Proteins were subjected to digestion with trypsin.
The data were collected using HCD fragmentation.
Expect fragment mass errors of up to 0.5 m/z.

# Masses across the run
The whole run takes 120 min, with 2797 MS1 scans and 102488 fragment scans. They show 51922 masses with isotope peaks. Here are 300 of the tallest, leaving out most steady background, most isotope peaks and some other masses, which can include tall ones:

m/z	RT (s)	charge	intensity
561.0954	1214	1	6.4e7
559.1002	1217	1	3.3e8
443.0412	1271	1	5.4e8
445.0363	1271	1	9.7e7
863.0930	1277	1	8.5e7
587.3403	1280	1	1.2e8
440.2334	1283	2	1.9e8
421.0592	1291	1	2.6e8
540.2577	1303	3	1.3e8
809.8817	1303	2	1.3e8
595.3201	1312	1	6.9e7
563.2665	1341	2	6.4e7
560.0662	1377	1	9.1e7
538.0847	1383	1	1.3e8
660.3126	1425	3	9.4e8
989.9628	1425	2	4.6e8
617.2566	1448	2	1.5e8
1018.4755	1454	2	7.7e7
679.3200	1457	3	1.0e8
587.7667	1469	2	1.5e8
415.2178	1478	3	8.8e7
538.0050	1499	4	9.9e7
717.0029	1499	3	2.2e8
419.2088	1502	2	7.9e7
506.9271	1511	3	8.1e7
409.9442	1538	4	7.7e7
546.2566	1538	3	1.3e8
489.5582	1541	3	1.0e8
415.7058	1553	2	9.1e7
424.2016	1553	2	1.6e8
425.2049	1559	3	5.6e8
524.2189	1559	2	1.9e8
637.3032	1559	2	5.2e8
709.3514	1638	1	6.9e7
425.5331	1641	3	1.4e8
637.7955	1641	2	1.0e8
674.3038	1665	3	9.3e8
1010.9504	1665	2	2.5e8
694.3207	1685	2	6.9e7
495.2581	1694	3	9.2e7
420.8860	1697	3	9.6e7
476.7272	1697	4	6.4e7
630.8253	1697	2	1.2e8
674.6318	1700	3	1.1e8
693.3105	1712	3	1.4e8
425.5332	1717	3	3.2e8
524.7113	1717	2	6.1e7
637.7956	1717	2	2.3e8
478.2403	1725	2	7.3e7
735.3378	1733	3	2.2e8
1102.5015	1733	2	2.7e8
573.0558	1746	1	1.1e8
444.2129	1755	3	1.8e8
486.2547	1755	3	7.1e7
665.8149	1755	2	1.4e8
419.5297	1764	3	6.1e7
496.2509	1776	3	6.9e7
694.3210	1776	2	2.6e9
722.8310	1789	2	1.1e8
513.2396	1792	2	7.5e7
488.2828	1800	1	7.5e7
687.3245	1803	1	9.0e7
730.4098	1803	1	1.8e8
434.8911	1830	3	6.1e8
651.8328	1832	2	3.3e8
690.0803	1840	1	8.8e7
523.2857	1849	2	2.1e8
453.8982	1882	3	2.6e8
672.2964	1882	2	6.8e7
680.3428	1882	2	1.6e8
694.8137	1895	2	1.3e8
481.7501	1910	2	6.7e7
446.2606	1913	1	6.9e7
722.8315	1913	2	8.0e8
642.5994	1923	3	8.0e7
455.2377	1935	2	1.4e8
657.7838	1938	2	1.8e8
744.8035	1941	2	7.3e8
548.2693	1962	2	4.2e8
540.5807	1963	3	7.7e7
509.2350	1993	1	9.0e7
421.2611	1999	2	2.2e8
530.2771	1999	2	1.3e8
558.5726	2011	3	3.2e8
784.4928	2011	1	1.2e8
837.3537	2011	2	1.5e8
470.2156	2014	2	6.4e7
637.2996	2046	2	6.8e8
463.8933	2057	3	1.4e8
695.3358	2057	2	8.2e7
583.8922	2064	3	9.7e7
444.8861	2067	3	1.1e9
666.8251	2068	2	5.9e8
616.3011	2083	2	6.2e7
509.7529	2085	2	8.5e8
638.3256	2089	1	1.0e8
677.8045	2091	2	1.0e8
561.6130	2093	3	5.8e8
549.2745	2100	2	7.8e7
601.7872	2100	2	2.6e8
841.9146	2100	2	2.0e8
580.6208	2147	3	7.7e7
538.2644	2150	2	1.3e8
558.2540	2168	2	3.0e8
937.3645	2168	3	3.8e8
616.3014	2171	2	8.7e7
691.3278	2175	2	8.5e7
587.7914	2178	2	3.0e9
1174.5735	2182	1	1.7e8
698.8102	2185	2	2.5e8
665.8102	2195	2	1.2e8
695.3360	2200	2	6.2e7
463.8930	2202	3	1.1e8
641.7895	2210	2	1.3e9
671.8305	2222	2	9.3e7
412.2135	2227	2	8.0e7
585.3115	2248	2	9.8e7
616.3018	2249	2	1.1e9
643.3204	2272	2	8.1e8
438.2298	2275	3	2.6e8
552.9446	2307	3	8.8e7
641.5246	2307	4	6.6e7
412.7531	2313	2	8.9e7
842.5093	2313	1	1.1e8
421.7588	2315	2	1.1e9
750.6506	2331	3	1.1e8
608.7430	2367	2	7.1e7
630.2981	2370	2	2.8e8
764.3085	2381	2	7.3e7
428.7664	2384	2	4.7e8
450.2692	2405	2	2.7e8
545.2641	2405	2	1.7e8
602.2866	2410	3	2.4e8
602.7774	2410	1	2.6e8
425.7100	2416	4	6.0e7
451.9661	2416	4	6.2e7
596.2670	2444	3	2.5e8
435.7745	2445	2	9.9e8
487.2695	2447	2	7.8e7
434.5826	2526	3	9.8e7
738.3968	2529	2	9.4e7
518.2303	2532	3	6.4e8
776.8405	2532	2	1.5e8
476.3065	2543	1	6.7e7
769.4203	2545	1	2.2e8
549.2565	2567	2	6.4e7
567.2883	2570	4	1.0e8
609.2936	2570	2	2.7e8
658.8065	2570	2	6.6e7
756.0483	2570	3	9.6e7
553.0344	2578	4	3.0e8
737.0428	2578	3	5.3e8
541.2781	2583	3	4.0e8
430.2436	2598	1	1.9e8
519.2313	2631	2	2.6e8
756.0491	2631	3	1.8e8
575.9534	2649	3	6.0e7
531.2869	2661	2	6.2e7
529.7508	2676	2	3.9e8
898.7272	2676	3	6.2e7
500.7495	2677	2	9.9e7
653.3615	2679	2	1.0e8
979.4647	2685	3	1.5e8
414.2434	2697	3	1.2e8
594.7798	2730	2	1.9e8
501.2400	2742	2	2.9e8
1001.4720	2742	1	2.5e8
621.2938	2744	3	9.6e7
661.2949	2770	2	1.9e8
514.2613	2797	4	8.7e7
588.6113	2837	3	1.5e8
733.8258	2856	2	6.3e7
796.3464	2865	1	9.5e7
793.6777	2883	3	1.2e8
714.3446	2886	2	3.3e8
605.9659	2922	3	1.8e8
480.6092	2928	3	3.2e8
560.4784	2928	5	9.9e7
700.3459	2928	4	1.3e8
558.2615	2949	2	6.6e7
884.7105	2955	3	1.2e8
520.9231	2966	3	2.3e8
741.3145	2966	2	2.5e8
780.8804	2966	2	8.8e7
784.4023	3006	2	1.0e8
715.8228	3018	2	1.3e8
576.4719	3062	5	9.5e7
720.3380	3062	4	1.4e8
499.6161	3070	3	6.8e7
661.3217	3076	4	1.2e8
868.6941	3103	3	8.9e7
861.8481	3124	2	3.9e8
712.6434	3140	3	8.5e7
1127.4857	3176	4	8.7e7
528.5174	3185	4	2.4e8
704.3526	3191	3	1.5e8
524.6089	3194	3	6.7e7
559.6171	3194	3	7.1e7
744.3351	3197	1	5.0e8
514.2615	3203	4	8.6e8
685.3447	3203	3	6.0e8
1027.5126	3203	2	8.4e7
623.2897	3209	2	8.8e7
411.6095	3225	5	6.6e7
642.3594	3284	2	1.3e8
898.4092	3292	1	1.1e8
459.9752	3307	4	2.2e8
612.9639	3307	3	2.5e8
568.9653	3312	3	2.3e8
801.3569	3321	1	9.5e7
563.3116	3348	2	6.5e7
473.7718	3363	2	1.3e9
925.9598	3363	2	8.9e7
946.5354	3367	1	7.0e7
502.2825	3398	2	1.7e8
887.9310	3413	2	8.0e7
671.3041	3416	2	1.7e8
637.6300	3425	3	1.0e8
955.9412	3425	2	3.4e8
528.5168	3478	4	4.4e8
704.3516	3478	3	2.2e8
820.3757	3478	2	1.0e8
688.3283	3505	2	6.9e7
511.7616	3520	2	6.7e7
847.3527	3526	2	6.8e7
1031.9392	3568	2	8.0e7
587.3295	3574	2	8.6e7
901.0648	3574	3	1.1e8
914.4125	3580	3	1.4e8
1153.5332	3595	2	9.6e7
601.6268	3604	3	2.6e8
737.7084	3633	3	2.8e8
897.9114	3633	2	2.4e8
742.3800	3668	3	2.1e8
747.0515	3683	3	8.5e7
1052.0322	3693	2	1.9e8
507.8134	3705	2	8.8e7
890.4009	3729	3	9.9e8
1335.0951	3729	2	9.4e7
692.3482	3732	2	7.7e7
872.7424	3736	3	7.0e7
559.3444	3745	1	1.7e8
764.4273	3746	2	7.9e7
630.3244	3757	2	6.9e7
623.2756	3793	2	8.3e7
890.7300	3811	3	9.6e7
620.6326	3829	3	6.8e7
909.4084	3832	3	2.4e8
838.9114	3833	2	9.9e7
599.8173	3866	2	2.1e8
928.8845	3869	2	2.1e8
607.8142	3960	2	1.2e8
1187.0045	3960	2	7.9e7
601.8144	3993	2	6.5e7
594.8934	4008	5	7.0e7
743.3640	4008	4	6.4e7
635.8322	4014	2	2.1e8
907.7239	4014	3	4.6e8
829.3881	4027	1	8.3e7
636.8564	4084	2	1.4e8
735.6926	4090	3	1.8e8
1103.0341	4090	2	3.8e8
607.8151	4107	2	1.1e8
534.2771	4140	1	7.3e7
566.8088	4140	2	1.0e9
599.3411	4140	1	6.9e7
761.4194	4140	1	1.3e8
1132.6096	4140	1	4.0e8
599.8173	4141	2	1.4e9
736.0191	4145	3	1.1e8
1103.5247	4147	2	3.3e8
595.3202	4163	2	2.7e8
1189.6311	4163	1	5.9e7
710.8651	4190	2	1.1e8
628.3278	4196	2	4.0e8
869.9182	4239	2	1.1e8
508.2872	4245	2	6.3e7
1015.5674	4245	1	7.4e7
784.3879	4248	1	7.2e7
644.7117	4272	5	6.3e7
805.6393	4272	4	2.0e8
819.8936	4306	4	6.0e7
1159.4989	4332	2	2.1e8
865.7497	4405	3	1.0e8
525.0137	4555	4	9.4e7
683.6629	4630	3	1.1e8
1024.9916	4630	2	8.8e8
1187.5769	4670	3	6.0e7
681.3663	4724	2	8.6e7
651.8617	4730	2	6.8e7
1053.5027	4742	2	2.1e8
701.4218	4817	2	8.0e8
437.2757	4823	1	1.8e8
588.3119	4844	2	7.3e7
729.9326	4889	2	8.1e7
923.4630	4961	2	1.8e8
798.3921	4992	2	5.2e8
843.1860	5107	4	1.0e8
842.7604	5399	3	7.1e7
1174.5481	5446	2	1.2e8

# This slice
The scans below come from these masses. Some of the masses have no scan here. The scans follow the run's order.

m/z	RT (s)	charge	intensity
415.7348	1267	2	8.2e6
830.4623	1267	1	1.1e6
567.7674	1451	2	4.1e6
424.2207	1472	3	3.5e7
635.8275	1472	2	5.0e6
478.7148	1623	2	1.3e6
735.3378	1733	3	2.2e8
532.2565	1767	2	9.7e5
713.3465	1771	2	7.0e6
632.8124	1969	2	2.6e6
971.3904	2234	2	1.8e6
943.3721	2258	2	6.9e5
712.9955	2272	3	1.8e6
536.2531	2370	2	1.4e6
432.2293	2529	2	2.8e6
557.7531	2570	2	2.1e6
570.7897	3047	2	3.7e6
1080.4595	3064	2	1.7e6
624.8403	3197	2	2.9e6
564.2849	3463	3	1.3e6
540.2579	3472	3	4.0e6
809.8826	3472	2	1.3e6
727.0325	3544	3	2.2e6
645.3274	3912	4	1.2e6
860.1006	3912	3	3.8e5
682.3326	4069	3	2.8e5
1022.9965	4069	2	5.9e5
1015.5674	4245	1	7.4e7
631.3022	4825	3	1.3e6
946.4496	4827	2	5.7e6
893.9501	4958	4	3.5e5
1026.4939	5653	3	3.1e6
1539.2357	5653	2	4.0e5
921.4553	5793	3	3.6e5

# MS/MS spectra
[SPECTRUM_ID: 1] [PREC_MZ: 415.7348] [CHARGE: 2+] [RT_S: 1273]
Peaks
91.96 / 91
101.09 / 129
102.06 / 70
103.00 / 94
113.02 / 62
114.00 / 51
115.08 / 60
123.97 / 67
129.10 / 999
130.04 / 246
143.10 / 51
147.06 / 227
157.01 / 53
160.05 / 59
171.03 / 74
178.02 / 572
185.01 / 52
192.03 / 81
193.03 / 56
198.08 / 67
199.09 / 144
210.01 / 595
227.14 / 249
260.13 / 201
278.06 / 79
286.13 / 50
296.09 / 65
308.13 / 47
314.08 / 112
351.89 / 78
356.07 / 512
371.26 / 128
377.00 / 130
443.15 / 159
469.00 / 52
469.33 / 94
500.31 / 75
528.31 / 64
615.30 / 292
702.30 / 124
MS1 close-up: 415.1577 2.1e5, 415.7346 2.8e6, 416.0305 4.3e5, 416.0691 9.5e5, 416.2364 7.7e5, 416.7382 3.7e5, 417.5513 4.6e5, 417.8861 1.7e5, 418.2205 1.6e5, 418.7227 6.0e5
Assignment: KSPEELK (secure, 98%)
Peak identities: 147.06 = y1 | 260.13 = y2 | 615.30 = y5 | 308.13 = y5++ | 702.30 = y6 | 351.89 = y6++ | 129.10 = y1-H2O | 371.26 = y3-H2O | 500.31 = y4-H2O | 198.08 = b2-H2O | 199.09 = b2-NH3 | 296.09 = b3-NH3 | 101.09 = a1

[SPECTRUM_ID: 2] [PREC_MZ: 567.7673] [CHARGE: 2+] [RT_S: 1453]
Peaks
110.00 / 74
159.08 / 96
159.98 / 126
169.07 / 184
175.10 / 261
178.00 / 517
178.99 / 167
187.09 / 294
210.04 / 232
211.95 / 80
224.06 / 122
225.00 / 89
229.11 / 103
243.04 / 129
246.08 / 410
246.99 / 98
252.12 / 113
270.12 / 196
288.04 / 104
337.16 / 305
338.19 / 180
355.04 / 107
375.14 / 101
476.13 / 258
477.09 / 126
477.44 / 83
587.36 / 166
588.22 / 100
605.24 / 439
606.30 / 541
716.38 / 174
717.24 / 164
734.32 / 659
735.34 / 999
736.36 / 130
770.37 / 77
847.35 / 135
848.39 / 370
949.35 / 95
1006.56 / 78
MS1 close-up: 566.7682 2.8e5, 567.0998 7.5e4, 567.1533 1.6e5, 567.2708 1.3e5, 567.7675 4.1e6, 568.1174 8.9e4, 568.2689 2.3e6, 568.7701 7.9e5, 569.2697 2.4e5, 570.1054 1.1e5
Assignment: EGTLEETEAR (secure, 99%)
Peak identities: 175.10 = y1 | 246.08 = y2 | 375.14 = y3 | 476.13 = y4 | 605.24 = y5 | 734.32 = y6 | 847.35 = y7 | 187.09 = b2 | 288.04 = b3 | 229.11 = y2-NH3 | 716.38 = y6-H2O | 169.07 = b2-H2O | 270.12 = b3-H2O | 159.08 = a2

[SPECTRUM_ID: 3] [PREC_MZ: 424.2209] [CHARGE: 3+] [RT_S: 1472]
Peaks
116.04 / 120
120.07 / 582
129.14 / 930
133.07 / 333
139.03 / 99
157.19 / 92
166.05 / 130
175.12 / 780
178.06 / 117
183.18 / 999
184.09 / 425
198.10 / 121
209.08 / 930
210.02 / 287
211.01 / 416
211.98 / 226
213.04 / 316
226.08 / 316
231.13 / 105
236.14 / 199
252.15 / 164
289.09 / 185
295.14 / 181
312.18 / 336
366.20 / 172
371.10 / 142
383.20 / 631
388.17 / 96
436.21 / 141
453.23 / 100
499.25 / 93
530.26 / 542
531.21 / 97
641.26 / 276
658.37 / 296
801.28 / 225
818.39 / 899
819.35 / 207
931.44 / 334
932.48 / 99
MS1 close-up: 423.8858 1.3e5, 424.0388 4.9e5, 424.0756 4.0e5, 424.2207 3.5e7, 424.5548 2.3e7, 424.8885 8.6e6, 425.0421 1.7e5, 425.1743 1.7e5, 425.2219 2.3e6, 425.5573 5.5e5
Assignment: NKPIC(cam)QFAHR (secure, 99%)
Peak identities: 175.12 = y1 | 312.18 = y2 | 383.20 = y3 | 530.26 = y4 | 658.37 = y5 | 818.39 = y6 | 931.44 = y7 | 453.23 = b4 | 371.10 = b6++ | 295.14 = y2-NH3 | 226.08 = b2-NH3 | 366.20 = y3-NH3 or b9+++ | 120.07 = F immonium | 531.21 = y4 iso1 | 819.35 = y6 iso1 | 932.48 = y7 iso1

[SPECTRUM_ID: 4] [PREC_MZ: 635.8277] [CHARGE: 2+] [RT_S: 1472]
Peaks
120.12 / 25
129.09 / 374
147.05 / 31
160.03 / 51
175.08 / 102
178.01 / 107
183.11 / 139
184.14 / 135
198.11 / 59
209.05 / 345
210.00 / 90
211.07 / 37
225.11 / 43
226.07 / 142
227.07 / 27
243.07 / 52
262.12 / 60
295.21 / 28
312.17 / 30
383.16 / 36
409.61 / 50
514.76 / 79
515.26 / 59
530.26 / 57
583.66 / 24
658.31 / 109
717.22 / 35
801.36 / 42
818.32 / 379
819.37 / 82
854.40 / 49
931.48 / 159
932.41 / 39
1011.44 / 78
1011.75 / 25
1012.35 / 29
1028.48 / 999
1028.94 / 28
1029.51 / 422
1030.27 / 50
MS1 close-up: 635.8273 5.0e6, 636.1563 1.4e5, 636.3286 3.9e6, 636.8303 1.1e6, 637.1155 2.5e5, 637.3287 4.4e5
The same neutral mass as scan 3, at another charge and at about the same time. Recurring here: scan 3's y1, y3, y4, y5, y6 and y7.
Assignment: NKPIC(cam)QFAHR (secure, 99%)
Peak identities: 175.08 = y1 | 383.16 = y3 | 530.26 = y4 | 658.31 = y5 | 818.32 = y6 | 409.61 = y6++ | 931.48 = y7 | 1028.48 = y8 | 514.76 = y8++ | 243.07 = b2 | 295.21 = y2-NH3 | 801.36 = y6-NH3 | 1011.44 = y8-NH3 | 225.11 = b2-H2O | 226.07 = b2-NH3 | 120.12 = F immonium | 819.37 = y6 iso1 | 932.41 = y7 iso1

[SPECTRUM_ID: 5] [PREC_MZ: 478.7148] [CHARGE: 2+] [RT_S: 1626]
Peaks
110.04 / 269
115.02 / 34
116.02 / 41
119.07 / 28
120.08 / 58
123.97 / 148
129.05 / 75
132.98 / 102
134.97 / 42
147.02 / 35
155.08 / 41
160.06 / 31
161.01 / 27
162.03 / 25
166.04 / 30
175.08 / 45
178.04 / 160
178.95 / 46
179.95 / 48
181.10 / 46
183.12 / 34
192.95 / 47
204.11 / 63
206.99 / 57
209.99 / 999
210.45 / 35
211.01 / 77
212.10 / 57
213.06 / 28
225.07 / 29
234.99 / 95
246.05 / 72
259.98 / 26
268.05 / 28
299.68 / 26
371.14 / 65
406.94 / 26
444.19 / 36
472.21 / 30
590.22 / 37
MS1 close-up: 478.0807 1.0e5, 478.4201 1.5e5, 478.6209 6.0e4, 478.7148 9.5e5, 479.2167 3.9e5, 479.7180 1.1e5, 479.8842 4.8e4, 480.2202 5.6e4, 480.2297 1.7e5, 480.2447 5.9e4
Assignment: unassigned

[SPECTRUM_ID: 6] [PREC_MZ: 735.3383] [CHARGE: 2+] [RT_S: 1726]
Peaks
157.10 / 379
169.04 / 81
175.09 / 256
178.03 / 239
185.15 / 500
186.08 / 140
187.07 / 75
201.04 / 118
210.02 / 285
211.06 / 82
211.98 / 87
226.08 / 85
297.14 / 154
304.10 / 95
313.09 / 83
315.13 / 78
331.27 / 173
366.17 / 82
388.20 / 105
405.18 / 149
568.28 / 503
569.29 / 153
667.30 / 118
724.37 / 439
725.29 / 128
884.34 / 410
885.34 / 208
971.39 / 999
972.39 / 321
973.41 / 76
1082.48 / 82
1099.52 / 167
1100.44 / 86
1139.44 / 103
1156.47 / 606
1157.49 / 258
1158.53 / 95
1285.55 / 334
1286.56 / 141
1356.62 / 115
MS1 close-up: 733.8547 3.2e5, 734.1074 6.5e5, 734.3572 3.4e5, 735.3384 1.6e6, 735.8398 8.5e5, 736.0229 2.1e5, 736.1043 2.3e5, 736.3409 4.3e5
Assignment: LAEGQSC(cam)GVYTER (secure, 99%)
Peak identities: 175.09 = y1 | 304.10 = y2 | 405.18 = y3 | 568.28 = y4 | 667.30 = y5 | 724.37 = y6 | 884.34 = y7 | 971.39 = y8 | 1099.52 = y9 | 1156.47 = y10 | 1285.55 = y11 | 1356.62 = y12 | 185.15 = b2 | 388.20 = y3-NH3 | 1082.48 = y9-NH3 | 1139.44 = y10-NH3 | 297.14 = b3-NH3 | 157.10 = a2 or y1-H2O | 725.29 = y6 iso1 | 972.39 = y8 iso1 | 1100.44 = y9 iso1 | 1157.49 = y10 iso1 | 1286.56 = y11 iso1

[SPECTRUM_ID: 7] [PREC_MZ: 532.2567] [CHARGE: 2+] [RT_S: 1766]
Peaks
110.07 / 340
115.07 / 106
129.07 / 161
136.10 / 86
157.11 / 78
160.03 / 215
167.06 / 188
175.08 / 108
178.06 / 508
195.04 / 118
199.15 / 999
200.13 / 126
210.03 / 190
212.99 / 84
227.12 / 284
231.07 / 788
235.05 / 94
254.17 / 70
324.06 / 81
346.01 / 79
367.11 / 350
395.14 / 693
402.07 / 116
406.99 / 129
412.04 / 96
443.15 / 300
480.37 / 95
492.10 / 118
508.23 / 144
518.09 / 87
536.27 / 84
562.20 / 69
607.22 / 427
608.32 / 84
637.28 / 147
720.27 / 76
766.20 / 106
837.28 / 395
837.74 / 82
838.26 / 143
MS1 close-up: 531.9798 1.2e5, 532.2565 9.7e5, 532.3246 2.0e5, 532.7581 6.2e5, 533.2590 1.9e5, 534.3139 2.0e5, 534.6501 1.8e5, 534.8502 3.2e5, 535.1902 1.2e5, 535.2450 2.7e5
Assignment: LLAEGHPDPD (secure, 99%)
Peak identities: 231.07 = y2 | 346.01 = y3 | 443.15 = y4 | 637.28 = y6 | 766.20 = y7 | 837.28 = y8 | 227.12 = b2 | 562.20 = y5-H2O | 199.15 = a2 | 110.07 = H immonium

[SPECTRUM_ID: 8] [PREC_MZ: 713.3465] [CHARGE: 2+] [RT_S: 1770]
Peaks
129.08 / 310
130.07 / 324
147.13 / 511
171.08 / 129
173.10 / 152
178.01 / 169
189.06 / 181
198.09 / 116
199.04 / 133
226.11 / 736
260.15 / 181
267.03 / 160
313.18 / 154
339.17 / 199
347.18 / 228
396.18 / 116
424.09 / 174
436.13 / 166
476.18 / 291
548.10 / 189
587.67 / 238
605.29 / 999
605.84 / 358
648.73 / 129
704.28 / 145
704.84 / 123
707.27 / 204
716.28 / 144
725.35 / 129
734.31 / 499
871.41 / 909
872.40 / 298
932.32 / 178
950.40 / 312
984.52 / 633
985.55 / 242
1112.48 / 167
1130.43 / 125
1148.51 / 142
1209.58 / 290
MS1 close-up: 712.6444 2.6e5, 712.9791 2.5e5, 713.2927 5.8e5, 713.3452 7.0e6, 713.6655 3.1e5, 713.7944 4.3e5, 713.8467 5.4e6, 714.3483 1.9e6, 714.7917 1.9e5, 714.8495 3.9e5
Assignment: ESPQLHEEESLK (secure, 99%)
Peak identities: 147.13 = y1 | 260.15 = y2 | 347.18 = y3 | 476.18 = y4 | 605.29 = y5 | 734.31 = y6 | 871.41 = y7 | 436.13 = y7++ | 984.52 = y8 | 1112.48 = y9 | 1209.58 = y10 | 648.73 = y11++ | 950.40 = b8 | 129.08 = y1-H2O | 130.07 = y1-NH3 | 716.28 = y6-H2O | 199.04 = b2-H2O | 424.09 = b4-H2O | 932.32 = b8-H2O | 1148.51 = b10-H2O | 189.06 = a2 | 704.28 = prec-H2O++ | 872.40 = y7 iso1 | 985.55 = y8 iso1

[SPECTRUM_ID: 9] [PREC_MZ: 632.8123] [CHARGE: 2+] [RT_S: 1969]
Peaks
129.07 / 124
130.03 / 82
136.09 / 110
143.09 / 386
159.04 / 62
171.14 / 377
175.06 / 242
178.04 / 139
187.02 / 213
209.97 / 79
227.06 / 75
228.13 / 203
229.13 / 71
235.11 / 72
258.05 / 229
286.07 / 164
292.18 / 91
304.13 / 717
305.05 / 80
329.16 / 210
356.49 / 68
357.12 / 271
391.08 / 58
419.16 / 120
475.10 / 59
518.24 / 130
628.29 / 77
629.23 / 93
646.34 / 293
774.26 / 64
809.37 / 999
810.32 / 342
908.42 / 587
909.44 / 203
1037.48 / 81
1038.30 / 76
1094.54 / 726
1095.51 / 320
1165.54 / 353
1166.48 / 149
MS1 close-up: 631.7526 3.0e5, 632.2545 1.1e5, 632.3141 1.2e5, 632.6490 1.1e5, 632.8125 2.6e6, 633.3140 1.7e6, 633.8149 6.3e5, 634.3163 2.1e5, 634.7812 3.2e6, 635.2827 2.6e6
Assignment: VAGEVYQVDER (secure, 99%)
Peak identities: 175.06 = y1 | 304.13 = y2 | 419.16 = y3 | 518.24 = y4 | 646.34 = y5 | 809.37 = y6 | 908.42 = y7 | 1037.48 = y8 | 1094.54 = y9 | 1165.54 = y10 | 171.14 = b2 | 228.13 = b3 | 357.12 = b4 | 286.07 = y2-H2O | 628.29 = y5-H2O | 629.23 = y5-NH3 | 209.97 = b3-H2O | 143.09 = a2 | 329.16 = a4 | 136.09 = Y immonium | 810.32 = y6 iso1 | 909.44 = y7 iso1 | 1095.51 = y9 iso1 | 1166.48 = y10 iso1

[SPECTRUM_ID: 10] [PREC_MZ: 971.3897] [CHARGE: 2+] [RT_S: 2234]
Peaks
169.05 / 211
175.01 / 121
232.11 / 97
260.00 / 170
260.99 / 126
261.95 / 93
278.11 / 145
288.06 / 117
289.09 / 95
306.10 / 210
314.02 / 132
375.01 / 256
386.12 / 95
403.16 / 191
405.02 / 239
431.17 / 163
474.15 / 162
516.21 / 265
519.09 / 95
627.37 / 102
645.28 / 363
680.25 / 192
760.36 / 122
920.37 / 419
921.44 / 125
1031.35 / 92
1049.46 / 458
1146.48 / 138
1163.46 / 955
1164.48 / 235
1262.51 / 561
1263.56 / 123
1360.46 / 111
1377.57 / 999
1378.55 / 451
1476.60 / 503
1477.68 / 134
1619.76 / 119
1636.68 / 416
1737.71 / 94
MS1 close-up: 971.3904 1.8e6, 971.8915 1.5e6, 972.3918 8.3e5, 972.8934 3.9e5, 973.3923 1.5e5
Assignment: (cam)-M(ox)TC(cam)VDVNEC(cam)DELNNR (probable, 85%)
Peak identities: 175.01 = y1 | 403.16 = y3 | 516.21 = y4 | 645.28 = y5 | 760.36 = y6 | 920.37 = y7 | 1049.46 = y8 | 1163.46 = y9 | 1262.51 = y10 | 1377.57 = y11 | 1476.60 = y12 | 1636.68 = y13 | 1737.71 = y14 | 306.10 = b2 | 680.25 = b5 | 386.12 = y3-NH3 | 627.37 = y5-H2O | 1031.35 = y8-H2O | 1146.48 = y9-NH3 | 1360.46 = y11-NH3 | 288.06 = b2-H2O | 278.11 = a2 | 921.44 = y7 iso1 | 1164.48 = y9 iso1 | 1263.56 = y10 iso1 | 1378.55 = y11 iso1 | 1477.68 = y12 iso1

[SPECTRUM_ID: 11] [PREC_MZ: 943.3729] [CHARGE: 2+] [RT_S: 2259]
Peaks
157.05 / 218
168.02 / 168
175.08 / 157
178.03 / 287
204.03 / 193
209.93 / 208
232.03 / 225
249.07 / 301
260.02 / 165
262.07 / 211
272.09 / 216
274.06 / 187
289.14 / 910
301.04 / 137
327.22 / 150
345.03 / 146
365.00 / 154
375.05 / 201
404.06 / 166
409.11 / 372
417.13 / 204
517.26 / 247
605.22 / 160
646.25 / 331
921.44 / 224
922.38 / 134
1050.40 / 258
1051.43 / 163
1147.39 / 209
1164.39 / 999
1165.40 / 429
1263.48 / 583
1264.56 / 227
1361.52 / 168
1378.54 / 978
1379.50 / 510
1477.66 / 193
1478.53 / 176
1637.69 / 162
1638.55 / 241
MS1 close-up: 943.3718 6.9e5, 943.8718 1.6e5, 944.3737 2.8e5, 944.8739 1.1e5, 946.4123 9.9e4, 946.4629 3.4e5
Assignment: M(ox)TC(cam)VDVNEC(cam)DELN(deam)NR (probable, 95%)
Peak identities: 175.08 = y1 | 289.14 = y2 | 404.06 = y3 | 517.26 = y4 | 646.25 = y5 | 921.44 = y7 | 1050.40 = y8 | 1164.39 = y9 | 1263.48 = y10 | 1378.54 = y11 | 1477.66 = y12 | 1637.69 = y13 | 249.07 = b2 | 409.11 = b3 | 157.05 = y1-H2O | 272.09 = y2-NH3 | 1147.39 = y9-NH3 | 1361.52 = y11-NH3 | 232.03 = b2-NH3 | 605.22 = b5-H2O | 922.38 = y7 iso1 | 1051.43 = y8 iso1 | 1165.40 = y9 iso1 | 1264.56 = y10 iso1 | 1379.50 = y11 iso1 | 1478.53 = y12 iso1

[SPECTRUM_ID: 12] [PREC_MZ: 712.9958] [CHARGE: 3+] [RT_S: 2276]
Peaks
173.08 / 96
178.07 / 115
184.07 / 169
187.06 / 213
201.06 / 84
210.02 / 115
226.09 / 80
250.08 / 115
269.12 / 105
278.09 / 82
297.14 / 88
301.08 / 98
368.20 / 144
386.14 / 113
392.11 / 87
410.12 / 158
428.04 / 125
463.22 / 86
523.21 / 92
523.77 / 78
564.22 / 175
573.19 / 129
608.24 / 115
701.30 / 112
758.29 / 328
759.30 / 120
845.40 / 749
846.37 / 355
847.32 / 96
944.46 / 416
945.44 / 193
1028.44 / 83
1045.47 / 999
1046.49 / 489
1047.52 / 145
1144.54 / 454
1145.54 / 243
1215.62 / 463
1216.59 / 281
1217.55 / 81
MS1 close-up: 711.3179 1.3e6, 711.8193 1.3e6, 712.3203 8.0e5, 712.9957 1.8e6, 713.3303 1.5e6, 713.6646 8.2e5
Assignment: GSGENYGGTVAVTVSGHTC(cam)QR (secure, 99%)
Peak identities: 463.22 = y3 | 564.22 = y4 | 701.30 = y5 | 758.29 = y6 | 845.40 = y7 | 944.46 = y8 | 1045.47 = y9 | 523.21 = y9++ | 1144.54 = y10 | 573.19 = y10++ | 1215.62 = y11 | 608.24 = b6 | 1028.44 = y9-NH3 | 184.07 = b3-H2O | 428.04 = b5-NH3 | 759.30 = y6 iso1 | 846.37 = y7 iso1 | 945.44 = y8 iso1 | 1046.49 = y9 iso1 | 1145.54 = y10 iso1 | 1216.59 = y11 iso1

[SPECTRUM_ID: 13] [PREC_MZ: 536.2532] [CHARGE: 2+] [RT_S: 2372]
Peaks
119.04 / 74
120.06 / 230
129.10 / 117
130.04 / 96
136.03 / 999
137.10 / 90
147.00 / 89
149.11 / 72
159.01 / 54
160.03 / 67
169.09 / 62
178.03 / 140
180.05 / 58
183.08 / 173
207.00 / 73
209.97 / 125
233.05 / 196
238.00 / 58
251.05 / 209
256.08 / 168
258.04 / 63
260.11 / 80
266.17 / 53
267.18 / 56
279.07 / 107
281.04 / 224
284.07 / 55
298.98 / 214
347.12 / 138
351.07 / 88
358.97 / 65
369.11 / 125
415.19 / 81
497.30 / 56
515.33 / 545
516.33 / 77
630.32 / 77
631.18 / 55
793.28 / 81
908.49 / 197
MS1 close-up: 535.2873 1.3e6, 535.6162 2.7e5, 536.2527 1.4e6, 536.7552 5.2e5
Assignment: YDYDPASLK (secure, 99%)
Peak identities: 147.00 = y1 | 260.11 = y2 | 347.12 = y3 | 209.97 = y4++ | 515.33 = y5 | 258.04 = y5++ | 630.32 = y6 | 793.28 = y7 | 908.49 = y8 | 279.07 = b2 | 129.10 = y1-H2O | 497.30 = y5-H2O | 251.05 = a2 | 516.33 = y5 iso1

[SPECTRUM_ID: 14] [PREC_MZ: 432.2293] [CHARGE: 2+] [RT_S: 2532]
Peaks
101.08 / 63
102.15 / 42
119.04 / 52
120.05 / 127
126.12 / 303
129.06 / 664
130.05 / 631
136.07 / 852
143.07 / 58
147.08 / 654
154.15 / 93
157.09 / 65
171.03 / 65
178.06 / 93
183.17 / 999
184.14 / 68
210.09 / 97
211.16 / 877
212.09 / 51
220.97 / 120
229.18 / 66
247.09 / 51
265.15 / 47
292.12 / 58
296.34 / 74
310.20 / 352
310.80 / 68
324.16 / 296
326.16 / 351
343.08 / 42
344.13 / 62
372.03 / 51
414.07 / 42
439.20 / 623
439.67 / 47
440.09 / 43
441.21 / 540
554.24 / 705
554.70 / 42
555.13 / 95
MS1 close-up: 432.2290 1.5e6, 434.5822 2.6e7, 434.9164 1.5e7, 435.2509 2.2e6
Assignment: EVDPYIK (uncertain, 45%)
Peak identities: 147.08 = y1 | 229.18 = b2 | 344.13 = b3 | 441.21 = b4 | 129.06 = y1-H2O | 211.16 = b2-H2O | 326.16 = b3-H2O | 136.07 = Y immonium

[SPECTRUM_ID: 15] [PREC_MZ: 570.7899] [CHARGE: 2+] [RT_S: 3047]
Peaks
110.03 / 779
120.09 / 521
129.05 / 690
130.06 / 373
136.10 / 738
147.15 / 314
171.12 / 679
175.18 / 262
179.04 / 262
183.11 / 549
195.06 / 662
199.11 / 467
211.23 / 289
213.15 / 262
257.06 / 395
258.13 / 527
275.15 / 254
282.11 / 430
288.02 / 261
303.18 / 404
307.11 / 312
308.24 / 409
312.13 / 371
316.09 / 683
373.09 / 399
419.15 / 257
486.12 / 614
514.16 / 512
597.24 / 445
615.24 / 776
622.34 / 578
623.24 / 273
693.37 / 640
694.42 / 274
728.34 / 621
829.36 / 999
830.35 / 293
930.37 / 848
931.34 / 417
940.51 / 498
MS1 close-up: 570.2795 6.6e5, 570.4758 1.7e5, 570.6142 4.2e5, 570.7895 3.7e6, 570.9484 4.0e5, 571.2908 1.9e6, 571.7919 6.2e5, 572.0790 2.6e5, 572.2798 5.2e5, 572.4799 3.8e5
Assignment: LPTTLELGHC(cam) (secure, 99%)
Peak identities: 179.04 = y1 | 316.09 = y2 | 373.09 = y3 | 486.12 = y4 | 615.24 = y5 | 308.24 = y5++ | 728.34 = y6 | 829.36 = y7 | 930.37 = y8 | 514.16 = y9++ | 211.23 = b2 | 312.13 = b3 | 183.11 = a2 | 110.03 = H immonium | 830.35 = y7 iso1 | 931.34 = y8 iso1

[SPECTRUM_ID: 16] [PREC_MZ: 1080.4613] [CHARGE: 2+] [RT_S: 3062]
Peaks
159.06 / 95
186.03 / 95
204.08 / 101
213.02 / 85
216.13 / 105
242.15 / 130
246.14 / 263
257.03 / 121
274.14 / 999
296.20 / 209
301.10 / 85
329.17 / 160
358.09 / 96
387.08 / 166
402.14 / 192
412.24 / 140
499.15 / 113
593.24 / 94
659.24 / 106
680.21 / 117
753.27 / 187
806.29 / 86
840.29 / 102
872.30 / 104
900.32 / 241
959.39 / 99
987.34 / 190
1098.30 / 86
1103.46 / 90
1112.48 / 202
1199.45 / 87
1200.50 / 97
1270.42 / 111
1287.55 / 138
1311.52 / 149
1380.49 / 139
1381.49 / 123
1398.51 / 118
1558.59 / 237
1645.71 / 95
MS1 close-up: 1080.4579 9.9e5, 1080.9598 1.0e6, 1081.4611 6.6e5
Assignment: LC(cam)LQSPENDHC(cam)FPDAQSAA (probable, 90%)
Peak identities: 659.24 = y7 | 806.29 = y8 | 1103.46 = y10 | 1558.59 = y14 | 1645.71 = y15 | 274.14 = b2 | 387.08 = b3 | 358.09 = y4-H2O | 1200.50 = y11-H2O | 246.14 = a2

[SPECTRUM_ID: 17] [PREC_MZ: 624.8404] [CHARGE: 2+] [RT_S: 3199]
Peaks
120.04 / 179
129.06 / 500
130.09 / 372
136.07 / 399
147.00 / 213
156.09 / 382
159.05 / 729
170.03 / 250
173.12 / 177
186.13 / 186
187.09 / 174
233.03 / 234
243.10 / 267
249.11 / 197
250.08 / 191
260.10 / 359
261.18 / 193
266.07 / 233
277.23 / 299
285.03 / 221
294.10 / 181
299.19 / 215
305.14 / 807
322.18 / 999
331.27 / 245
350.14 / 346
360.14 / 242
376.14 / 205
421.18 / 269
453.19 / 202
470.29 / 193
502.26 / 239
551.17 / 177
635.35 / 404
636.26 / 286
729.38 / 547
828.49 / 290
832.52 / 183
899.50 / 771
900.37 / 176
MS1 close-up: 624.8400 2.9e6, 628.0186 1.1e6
Assignment: WYAVGVAGNAIK (secure, 99%)
Peak identities: 147.00 = y1 | 260.10 = y2 | 331.27 = y3 | 729.38 = y8 | 828.49 = y9 | 899.50 = y10 | 350.14 = b2 | 421.18 = b3 | 129.06 = y1-H2O | 322.18 = a2 | 502.26 = y5 or b4-H2O | 136.07 = Y immonium

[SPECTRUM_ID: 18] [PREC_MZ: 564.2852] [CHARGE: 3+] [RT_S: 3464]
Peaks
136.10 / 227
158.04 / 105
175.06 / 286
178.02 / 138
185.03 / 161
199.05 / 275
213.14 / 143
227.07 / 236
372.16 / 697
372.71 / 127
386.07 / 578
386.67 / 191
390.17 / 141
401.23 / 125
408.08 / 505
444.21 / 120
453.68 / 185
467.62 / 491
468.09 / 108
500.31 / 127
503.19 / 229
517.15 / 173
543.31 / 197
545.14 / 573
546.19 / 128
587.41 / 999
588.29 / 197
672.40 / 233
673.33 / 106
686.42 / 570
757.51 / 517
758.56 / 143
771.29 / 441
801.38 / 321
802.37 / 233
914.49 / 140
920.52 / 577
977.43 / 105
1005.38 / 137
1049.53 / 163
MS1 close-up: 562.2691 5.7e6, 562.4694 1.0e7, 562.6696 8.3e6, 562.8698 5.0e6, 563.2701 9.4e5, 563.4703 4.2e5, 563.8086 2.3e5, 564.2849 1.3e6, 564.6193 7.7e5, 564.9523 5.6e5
Assignment: SSVVALDVDQPGANYR (favoured, 70%)
Peak identities: 920.52 = y8 | 444.21 = b5 | 672.40 = b7 | 771.29 = b8 | 386.07 = b8++ | 158.04 = y1-NH3 or b2-NH3 | 175.06 = y1 or b2 | 136.10 = Y immonium | 673.33 = b7 iso1

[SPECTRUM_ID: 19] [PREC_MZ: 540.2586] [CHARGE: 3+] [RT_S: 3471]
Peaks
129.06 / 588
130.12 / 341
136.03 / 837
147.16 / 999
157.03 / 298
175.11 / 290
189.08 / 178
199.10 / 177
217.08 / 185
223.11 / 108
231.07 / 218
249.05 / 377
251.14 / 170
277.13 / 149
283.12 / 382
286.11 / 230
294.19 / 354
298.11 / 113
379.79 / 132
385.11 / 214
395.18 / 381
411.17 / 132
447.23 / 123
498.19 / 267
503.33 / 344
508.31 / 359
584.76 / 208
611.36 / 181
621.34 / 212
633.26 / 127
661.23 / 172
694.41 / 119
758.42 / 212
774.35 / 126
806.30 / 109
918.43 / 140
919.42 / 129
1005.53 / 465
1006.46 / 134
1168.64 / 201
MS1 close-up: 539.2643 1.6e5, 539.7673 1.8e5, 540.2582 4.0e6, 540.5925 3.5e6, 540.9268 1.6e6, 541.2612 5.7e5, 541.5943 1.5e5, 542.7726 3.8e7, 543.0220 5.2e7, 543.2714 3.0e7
Assignment: SSEFYSC(cam)HLITFK (secure, 99%)
Peak identities: 147.16 = y1 | 294.19 = y2 | 395.18 = y3 | 508.31 = y4 | 621.34 = y5 | 758.42 = y6 | 379.79 = y6++ | 918.43 = y7 | 1005.53 = y8 | 503.33 = y8++ | 1168.64 = y9 | 584.76 = y9++ | 175.11 = b2 | 129.06 = y1-H2O | 277.13 = y2-NH3 | 157.03 = b2-H2O | 286.11 = b3-H2O | 136.03 = Y immonium | 1006.46 = y8 iso1

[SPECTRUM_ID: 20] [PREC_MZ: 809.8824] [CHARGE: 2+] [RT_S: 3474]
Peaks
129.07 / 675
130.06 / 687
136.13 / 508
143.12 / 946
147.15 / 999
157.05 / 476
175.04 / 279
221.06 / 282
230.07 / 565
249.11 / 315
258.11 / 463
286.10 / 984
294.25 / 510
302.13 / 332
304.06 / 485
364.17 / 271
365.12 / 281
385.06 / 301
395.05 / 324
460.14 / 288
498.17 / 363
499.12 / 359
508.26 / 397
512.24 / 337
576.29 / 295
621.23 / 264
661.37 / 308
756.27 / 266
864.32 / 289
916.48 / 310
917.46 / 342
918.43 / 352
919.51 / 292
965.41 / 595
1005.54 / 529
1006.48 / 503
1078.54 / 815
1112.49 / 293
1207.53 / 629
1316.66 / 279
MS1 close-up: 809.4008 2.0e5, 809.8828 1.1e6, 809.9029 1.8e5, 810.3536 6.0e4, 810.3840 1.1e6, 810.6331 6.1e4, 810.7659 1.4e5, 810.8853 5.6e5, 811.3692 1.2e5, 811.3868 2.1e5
Same neutral mass as scan 19, in a different charge state and at about the same time. Recurring here: scan 19's b2, y1, y2, y3, y4, y5, y7 and y8.
Assignment: SSEFYSC(cam)HLITFK (secure, 99%)
Peak identities: 147.15 = y1 | 294.25 = y2 | 395.05 = y3 | 508.26 = y4 | 621.23 = y5 | 918.43 = y7 | 460.14 = y7++ | 1005.54 = y8 | 175.04 = b2 | 304.06 = b3 | 129.07 = y1-H2O | 157.05 = b2-H2O | 286.10 = b3-H2O | 136.13 = Y immonium

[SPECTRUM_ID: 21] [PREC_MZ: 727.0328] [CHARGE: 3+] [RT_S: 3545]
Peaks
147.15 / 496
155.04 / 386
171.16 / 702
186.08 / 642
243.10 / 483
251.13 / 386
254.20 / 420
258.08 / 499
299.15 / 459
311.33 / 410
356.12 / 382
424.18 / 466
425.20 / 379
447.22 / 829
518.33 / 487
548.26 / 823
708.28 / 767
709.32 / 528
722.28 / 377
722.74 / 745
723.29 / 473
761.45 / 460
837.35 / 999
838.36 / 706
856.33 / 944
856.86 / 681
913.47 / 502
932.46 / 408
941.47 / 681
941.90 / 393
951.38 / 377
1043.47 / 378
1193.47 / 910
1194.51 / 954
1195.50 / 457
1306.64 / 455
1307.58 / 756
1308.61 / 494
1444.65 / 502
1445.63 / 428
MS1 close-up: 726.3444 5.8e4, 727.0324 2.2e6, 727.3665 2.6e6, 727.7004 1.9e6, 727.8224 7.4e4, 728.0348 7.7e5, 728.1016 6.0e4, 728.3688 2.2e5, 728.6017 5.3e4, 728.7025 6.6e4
Assignment: LGQGIGPIHLNEIEC(cam)TGNEK (secure, 99%)
Peak identities: 147.15 = y1 | 447.22 = y4 | 548.26 = y5 | 708.28 = y6 | 837.35 = y7 | 1193.47 = y10 | 1306.64 = y11 | 722.74 = y12++ | 856.33 = y15++ | 171.16 = b2 | 299.15 = b3 | 356.12 = b4

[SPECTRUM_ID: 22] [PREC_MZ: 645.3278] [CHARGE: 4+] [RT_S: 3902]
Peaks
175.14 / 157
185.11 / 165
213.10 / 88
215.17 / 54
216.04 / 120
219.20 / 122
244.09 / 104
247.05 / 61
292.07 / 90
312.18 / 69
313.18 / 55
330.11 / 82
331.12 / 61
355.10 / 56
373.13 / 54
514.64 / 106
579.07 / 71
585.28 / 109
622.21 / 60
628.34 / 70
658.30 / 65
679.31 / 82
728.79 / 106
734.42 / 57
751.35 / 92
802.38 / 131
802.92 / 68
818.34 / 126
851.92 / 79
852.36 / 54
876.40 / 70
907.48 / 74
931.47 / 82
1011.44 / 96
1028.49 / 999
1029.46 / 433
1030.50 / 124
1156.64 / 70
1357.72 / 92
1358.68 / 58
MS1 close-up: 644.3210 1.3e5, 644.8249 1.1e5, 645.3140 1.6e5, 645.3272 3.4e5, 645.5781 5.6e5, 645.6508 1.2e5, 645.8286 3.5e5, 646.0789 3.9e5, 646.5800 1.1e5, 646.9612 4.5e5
Assignment: VLENEYQVFVNSKPIC(cam)QFAHR (secure, 99%)
Peak identities: 175.14 = y1 | 312.18 = y2 | 658.30 = y5 | 330.11 = y5++ | 818.34 = y6 | 931.47 = y7 | 1028.49 = y8 | 514.64 = y8++ | 1156.64 = y9 | 579.07 = y9++ | 622.21 = y10++ | 1357.72 = y11 | 679.31 = y11++ | 728.79 = y12++ | 851.92 = y14++ | 213.10 = b2 | 585.28 = b5 | 876.40 = b7 | 1011.44 = y8-NH3 | 185.11 = a2 | 802.38 = y13++ or b20+++ | 1029.46 = y8 iso1 | 1358.68 = y11 iso1

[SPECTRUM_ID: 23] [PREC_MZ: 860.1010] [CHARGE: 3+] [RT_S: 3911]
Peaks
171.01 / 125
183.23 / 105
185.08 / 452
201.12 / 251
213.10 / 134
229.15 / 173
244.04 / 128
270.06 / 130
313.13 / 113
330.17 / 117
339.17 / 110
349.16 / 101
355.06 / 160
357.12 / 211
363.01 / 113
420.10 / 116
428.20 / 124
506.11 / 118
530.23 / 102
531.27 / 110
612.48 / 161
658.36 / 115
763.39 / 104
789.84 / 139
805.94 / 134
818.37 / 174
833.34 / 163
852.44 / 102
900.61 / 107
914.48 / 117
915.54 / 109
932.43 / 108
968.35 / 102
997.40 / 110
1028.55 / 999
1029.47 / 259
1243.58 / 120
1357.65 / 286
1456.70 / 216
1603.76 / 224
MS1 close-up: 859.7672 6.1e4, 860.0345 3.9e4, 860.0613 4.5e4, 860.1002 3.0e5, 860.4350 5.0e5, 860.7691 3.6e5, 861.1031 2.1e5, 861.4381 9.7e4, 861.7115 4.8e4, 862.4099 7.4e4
The same neutral mass as scan 22, at another charge and at about the same time. The peaks in common include scan 22's b2, y5, y5++, y6, y8 and y11.
Assignment: VLENEYQVFVNSKPIC(cam)QFAHR (secure, 99%)
Peak identities: 530.23 = y4 | 658.36 = y5 | 330.17 = y5++ | 818.37 = y6 | 1028.55 = y8 | 1243.58 = y10 | 1357.65 = y11 | 1456.70 = y12 | 1603.76 = y13 | 852.44 = y14++ | 997.40 = y16++ | 213.10 = b2 | 914.48 = y7-NH3 | 185.08 = a2 | 428.20 = a4 | 1029.47 = y8 iso1

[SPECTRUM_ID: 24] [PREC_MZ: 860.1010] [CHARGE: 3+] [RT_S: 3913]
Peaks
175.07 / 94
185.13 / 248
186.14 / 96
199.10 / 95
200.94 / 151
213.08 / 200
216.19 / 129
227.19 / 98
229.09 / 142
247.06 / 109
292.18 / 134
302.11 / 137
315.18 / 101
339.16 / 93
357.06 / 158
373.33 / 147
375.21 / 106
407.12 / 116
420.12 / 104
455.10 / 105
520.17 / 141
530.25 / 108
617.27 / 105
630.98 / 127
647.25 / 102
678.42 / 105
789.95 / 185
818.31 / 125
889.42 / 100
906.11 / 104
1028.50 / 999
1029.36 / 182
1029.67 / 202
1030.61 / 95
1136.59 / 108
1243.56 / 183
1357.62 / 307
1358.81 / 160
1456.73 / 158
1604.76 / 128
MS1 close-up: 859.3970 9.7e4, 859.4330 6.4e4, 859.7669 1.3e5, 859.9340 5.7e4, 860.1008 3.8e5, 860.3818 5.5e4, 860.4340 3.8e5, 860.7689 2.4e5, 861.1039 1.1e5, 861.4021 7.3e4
The same precursor as scan 23 and at about the same time. The peaks in common include scan 23's b2, y4, y6, y8, y10, y11 and y12.
Assignment: VLENEYQVFVNSKPIC(cam)QFAHR (probable, 90%)
Peak identities: 175.07 = y1 | 530.25 = y4 | 818.31 = y6 | 1028.50 = y8 | 1243.56 = y10 | 1357.62 = y11 | 1456.73 = y12 | 213.08 = b2 | 185.13 = a2 | 1029.36 = y8 iso1 | 1358.81 = y11 iso1

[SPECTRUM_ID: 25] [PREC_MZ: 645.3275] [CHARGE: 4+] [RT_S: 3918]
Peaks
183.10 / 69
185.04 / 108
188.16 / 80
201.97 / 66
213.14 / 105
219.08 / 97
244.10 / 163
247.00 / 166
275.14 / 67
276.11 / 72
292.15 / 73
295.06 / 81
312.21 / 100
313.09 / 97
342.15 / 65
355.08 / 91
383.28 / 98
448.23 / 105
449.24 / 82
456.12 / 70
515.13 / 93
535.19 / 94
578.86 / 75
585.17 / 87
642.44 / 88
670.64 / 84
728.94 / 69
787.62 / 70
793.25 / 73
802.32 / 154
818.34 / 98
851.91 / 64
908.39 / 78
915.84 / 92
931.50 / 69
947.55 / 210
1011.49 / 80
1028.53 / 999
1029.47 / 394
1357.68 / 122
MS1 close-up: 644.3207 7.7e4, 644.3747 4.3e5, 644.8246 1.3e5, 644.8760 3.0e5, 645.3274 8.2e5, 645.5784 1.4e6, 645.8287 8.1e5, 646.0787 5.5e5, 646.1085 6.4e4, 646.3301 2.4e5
Same neutral mass as scan 23, in a different charge state and at about the same time. Shared peaks include scan 23's b2, y6, y8 and y11.
Assignment: VLENEYQVFVNSKPIC(cam)QFAHR (secure, 99%)
Peak identities: 312.21 = y2 | 383.28 = y3 | 818.34 = y6 | 931.50 = y7 | 1028.53 = y8 | 578.86 = y9++ | 1357.68 = y11 | 728.94 = y12++ | 851.91 = y14++ | 915.84 = y15++ | 213.14 = b2 | 342.15 = b3 | 456.12 = b4 | 585.17 = b5 | 295.06 = y2-NH3 | 1011.49 = y8-NH3 | 947.55 = a8 | 802.32 = y13++ or b20+++ | 1029.47 = y8 iso1

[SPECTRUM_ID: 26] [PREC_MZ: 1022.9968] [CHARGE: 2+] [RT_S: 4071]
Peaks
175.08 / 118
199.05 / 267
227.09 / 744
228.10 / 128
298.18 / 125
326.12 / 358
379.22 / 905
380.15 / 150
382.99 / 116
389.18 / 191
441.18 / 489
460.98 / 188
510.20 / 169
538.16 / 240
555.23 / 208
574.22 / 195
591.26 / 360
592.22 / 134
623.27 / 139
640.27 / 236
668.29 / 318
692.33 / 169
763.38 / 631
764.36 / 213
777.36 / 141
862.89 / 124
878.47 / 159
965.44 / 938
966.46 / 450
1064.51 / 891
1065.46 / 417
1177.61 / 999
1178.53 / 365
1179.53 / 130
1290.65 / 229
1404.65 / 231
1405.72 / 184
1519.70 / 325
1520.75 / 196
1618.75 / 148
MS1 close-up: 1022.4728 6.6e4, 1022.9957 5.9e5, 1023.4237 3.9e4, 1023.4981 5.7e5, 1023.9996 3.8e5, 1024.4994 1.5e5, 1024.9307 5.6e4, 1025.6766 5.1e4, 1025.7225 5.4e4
Assignment: AEPEVDNLLVSDATPDGFR (secure, 99%)
Peak identities: 175.08 = y1 | 379.22 = y3 | 591.26 = y5 | 692.33 = y6 | 763.38 = y7 | 878.47 = y8 | 965.44 = y9 | 1064.51 = y10 | 1177.61 = y11 | 1290.65 = y12 | 1404.65 = y13 | 1519.70 = y14 | 1618.75 = y15 | 298.18 = b3 | 574.22 = y5-NH3 | 623.27 = b6-H2O | 380.15 = y3 iso1 | 592.22 = y5 iso1 | 764.36 = y7 iso1 | 966.46 = y9 iso1 | 1065.46 = y10 iso1 | 1178.53 = y11 iso1 | 1405.72 = y13 iso1 | 1520.75 = y14 iso1

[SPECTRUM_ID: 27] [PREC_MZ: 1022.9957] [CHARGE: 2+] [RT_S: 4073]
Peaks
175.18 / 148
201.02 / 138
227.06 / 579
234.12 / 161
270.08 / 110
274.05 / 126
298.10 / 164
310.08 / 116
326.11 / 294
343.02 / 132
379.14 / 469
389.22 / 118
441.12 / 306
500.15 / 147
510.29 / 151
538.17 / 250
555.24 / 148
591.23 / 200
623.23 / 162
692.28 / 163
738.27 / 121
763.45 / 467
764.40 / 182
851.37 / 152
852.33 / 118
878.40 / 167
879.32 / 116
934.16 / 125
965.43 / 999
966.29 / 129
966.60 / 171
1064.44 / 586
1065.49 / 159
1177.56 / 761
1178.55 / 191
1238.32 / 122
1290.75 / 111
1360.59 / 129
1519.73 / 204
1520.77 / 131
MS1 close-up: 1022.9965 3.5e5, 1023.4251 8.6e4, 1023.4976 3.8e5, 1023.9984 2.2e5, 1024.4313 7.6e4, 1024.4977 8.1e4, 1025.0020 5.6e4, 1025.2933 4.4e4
Same precursor as scan 26 and at about the same time. Recurring here: scan 26's y6, y7, y8, y9, y10, y11, y12 and y14.
Assignment: AEPEVDNLLVSDATPDGFR (secure, 99%)
Peak identities: 175.18 = y1 | 379.14 = y3 | 591.23 = y5 | 692.28 = y6 | 763.45 = y7 | 878.40 = y8 | 965.43 = y9 | 1064.44 = y10 | 1177.56 = y11 | 1290.75 = y12 | 1519.73 = y14 | 201.02 = b2 | 298.10 = b3 | 623.23 = b6-H2O | 738.27 = b7-NH3 | 851.37 = b8-NH3 | 270.08 = a3 | 764.40 = y7 iso1 | 879.32 = y8 iso1 | 966.29 = y9 iso1 | 1065.49 = y10 iso1 | 1178.55 = y11 iso1 | 1520.77 = y14 iso1

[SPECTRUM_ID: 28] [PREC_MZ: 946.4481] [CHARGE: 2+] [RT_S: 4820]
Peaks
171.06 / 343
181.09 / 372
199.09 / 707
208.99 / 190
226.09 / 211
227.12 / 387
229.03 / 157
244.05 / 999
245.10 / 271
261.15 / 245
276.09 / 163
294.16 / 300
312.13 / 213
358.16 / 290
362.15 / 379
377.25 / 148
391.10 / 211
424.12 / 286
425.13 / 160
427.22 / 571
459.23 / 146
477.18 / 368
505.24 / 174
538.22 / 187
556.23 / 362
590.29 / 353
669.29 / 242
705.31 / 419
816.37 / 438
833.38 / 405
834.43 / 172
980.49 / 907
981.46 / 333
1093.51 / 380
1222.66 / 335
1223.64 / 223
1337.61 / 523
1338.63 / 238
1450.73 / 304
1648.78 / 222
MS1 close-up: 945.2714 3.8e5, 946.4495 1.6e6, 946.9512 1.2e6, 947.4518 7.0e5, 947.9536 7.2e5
Assignment: DQPTIDEIFQDLDTNK (secure, 99%)
Peak identities: 261.15 = y2 | 362.15 = y3 | 477.18 = y4 | 590.29 = y5 | 705.31 = y6 | 833.38 = y7 | 980.49 = y8 | 1093.51 = y9 | 1222.66 = y10 | 1337.61 = y11 | 669.29 = y11++ | 1450.73 = y12 | 1648.78 = y14 | 244.05 = b2 | 459.23 = y4-H2O | 226.09 = b2-H2O | 227.12 = b2-NH3 | 424.12 = b4-H2O | 538.22 = b5-NH3 | 834.43 = y7 iso1 | 981.46 = y8 iso1 | 1223.64 = y10 iso1 | 1338.63 = y11 iso1

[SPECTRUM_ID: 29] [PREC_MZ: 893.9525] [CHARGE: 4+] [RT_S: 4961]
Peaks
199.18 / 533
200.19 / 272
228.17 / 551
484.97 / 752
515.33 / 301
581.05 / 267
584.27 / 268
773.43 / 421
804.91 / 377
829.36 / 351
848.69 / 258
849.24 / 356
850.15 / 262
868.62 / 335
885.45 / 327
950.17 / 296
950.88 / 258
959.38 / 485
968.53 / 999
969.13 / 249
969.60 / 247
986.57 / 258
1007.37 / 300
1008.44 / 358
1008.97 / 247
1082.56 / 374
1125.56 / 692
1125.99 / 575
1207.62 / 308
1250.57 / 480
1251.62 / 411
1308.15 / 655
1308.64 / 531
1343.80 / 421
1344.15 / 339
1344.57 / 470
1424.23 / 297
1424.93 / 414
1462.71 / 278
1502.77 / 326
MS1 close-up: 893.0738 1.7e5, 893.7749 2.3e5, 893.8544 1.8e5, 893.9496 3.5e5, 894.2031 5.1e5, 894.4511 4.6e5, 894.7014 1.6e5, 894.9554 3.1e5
Assignment: LLNLDGTC(cam)ADSYSFVFARDPSGFAPEVQKIVR (probable, 90%)
Peak identities: 515.33 = y4 | 968.53 = y8 | 484.97 = y8++ | 885.45 = y16++ | 959.38 = y17++ | 1008.44 = y18++ | 1082.56 = y19++ | 1125.56 = y20++ | 1207.62 = y21++ | 1250.57 = y22++ | 1308.15 = y23++ | 1343.80 = y24++ | 1502.77 = y27++ | 581.05 = b11++ | 199.18 = a2

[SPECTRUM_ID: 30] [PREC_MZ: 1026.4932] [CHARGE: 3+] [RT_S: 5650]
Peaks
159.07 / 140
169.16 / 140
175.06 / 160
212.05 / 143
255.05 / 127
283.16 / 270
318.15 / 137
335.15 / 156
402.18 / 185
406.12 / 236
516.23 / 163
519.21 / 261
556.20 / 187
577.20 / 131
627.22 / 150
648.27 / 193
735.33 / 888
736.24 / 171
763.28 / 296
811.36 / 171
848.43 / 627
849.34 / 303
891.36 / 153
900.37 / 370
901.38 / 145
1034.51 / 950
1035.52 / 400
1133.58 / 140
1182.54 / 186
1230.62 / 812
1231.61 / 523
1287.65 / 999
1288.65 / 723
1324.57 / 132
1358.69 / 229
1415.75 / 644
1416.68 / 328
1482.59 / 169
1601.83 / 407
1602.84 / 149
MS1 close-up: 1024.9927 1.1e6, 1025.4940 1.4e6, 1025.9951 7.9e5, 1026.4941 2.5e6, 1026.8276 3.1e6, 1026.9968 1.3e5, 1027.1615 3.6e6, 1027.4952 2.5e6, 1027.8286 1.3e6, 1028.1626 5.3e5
Assignment: ELGC(cam)GGALAAPGGAFFGEGAGPVWLSELAC(cam)R (secure, 99%)
Peak identities: 175.06 = y1 | 335.15 = y2 | 406.12 = y3 | 519.21 = y4 | 648.27 = y5 | 735.33 = y6 | 848.43 = y7 | 1034.51 = y8 | 1133.58 = y9 | 1230.62 = y10 | 1287.65 = y11 | 1358.69 = y12 | 1415.75 = y13 | 1601.83 = y15 | 900.37 = b10 | 1182.54 = b14 | 318.15 = y2-NH3 | 283.16 = b3-NH3 | 556.20 = b6-H2O | 627.22 = b7-H2O | 811.36 = b9-H2O | 159.07 = W immonium | 736.24 = y6 iso1 | 849.34 = y7 iso1 | 901.38 = b10 iso1 | 1035.52 = y8 iso1 | 1231.61 = y10 iso1 | 1288.65 = y11 iso1 | 1416.68 = y13 iso1 | 1602.84 = y15 iso1

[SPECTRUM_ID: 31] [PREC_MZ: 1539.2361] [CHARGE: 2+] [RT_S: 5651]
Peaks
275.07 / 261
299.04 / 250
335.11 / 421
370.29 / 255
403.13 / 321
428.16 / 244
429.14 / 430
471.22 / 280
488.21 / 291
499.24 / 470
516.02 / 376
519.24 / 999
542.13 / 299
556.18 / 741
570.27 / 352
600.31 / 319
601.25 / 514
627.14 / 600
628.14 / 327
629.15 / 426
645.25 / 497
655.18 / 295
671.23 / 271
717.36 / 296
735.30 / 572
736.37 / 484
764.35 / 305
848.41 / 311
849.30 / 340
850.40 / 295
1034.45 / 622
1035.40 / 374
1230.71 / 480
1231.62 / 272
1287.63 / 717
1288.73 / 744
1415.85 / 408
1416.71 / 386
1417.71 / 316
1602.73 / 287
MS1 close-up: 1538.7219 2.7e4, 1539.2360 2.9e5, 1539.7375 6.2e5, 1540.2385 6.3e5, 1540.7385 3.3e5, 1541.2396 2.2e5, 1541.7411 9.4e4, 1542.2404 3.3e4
The same neutral mass as scan 30, at another charge and at about the same time. The peaks in common include scan 30's y2, y4, y6, y7, y8, y10, y11 and y13.
Assignment: ELGC(cam)GGALAAPGGAFFGEGAGPVWLSELAC(cam)R (probable, 90%)
Peak identities: 335.11 = y2 | 519.24 = y4 | 735.30 = y6 | 848.41 = y7 | 1034.45 = y8 | 1230.71 = y10 | 1287.63 = y11 | 1415.85 = y13 | 645.25 = b7 | 717.36 = y6-H2O | 499.24 = b5-H2O | 556.18 = b6-H2O | 627.14 = b7-H2O | 628.14 = b7-H2O iso1 | 1035.40 = y8 iso1 | 1231.62 = y10 iso1 | 1416.71 = y13 iso1

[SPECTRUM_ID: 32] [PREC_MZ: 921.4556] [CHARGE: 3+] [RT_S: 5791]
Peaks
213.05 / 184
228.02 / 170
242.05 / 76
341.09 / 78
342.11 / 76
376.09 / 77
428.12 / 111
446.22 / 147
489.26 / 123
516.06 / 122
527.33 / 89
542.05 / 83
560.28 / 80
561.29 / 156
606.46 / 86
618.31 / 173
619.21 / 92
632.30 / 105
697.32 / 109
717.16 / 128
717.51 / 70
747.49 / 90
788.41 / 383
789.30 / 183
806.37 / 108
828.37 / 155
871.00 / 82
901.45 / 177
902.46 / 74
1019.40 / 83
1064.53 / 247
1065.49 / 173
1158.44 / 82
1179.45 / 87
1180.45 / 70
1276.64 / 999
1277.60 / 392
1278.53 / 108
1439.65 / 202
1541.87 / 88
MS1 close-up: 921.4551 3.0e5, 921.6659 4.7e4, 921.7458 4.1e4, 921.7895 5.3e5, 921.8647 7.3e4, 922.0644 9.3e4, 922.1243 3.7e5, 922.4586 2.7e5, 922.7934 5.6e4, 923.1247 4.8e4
Assignment: (cam)-STLSVTC(cam)LVTGFYPDYIAVEWQR (favoured, 70%)
Peak identities: 489.26 = y3 | 618.31 = y4 | 717.51 = y5 | 788.41 = y6 | 901.45 = y7 | 1064.53 = y8 | 1179.45 = y9 | 1276.64 = y10 | 1439.65 = y11 | 446.22 = b4 | 806.37 = b7 | 560.28 = b10++ | 228.02 = b2-H2O | 341.09 = b3-H2O | 428.12 = b4-H2O | 527.33 = b5-H2O | 619.21 = y4 iso1 | 789.30 = y6 iso1 | 902.46 = y7 iso1 | 1065.49 = y8 iso1 | 1180.45 = y9 iso1 | 1277.60 = y10 iso1

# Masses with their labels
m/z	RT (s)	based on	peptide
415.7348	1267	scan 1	KSPEELK
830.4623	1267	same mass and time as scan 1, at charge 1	KSPEELK
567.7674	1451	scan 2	EGTLEETEAR
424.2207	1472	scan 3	NKPIC(cam)QFAHR
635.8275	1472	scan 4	NKPIC(cam)QFAHR
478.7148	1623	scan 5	no label
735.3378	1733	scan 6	LAEGQSC(cam)GVYTER
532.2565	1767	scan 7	LLAEGHPDPD
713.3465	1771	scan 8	ESPQLHEEESLK
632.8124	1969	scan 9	VAGEVYQVDER
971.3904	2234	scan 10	(cam)-M(ox)TC(cam)VDVNEC(cam)DELNNR
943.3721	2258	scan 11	M(ox)TC(cam)VDVNEC(cam)DELN(deam)NR
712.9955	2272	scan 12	GSGENYGGTVAVTVSGHTC(cam)QR
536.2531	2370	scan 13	YDYDPASLK
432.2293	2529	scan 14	EVDPYIK (only a guess)
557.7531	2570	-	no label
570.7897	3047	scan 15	LPTTLELGHC(cam)
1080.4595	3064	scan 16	LC(cam)LQSPENDHC(cam)FPDAQSAA
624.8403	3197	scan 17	WYAVGVAGNAIK
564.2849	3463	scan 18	SSVVALDVDQPGANYR (uncertain)
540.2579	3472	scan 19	SSEFYSC(cam)HLITFK
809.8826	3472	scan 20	SSEFYSC(cam)HLITFK
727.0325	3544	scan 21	LGQGIGPIHLNEIEC(cam)TGNEK
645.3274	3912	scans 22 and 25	VLENEYQVFVNSKPIC(cam)QFAHR
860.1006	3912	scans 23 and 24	VLENEYQVFVNSKPIC(cam)QFAHR
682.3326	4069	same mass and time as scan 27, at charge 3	AEPEVDNLLVSDATPDGFR
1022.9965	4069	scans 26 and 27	AEPEVDNLLVSDATPDGFR
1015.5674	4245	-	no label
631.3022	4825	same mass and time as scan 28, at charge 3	DQPTIDEIFQDLDTNK
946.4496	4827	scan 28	DQPTIDEIFQDLDTNK
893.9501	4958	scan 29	LLNLDGTC(cam)ADSYSFVFARDPSGFAPEVQKIVR
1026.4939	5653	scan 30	ELGC(cam)GGALAAPGGAFFGEGAGPVWLSELAC(cam)R
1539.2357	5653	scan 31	ELGC(cam)GGALAAPGGAFFGEGAGPVWLSELAC(cam)R
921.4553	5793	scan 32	(cam)-STLSVTC(cam)LVTGFYPDYIAVEWQR (uncertain)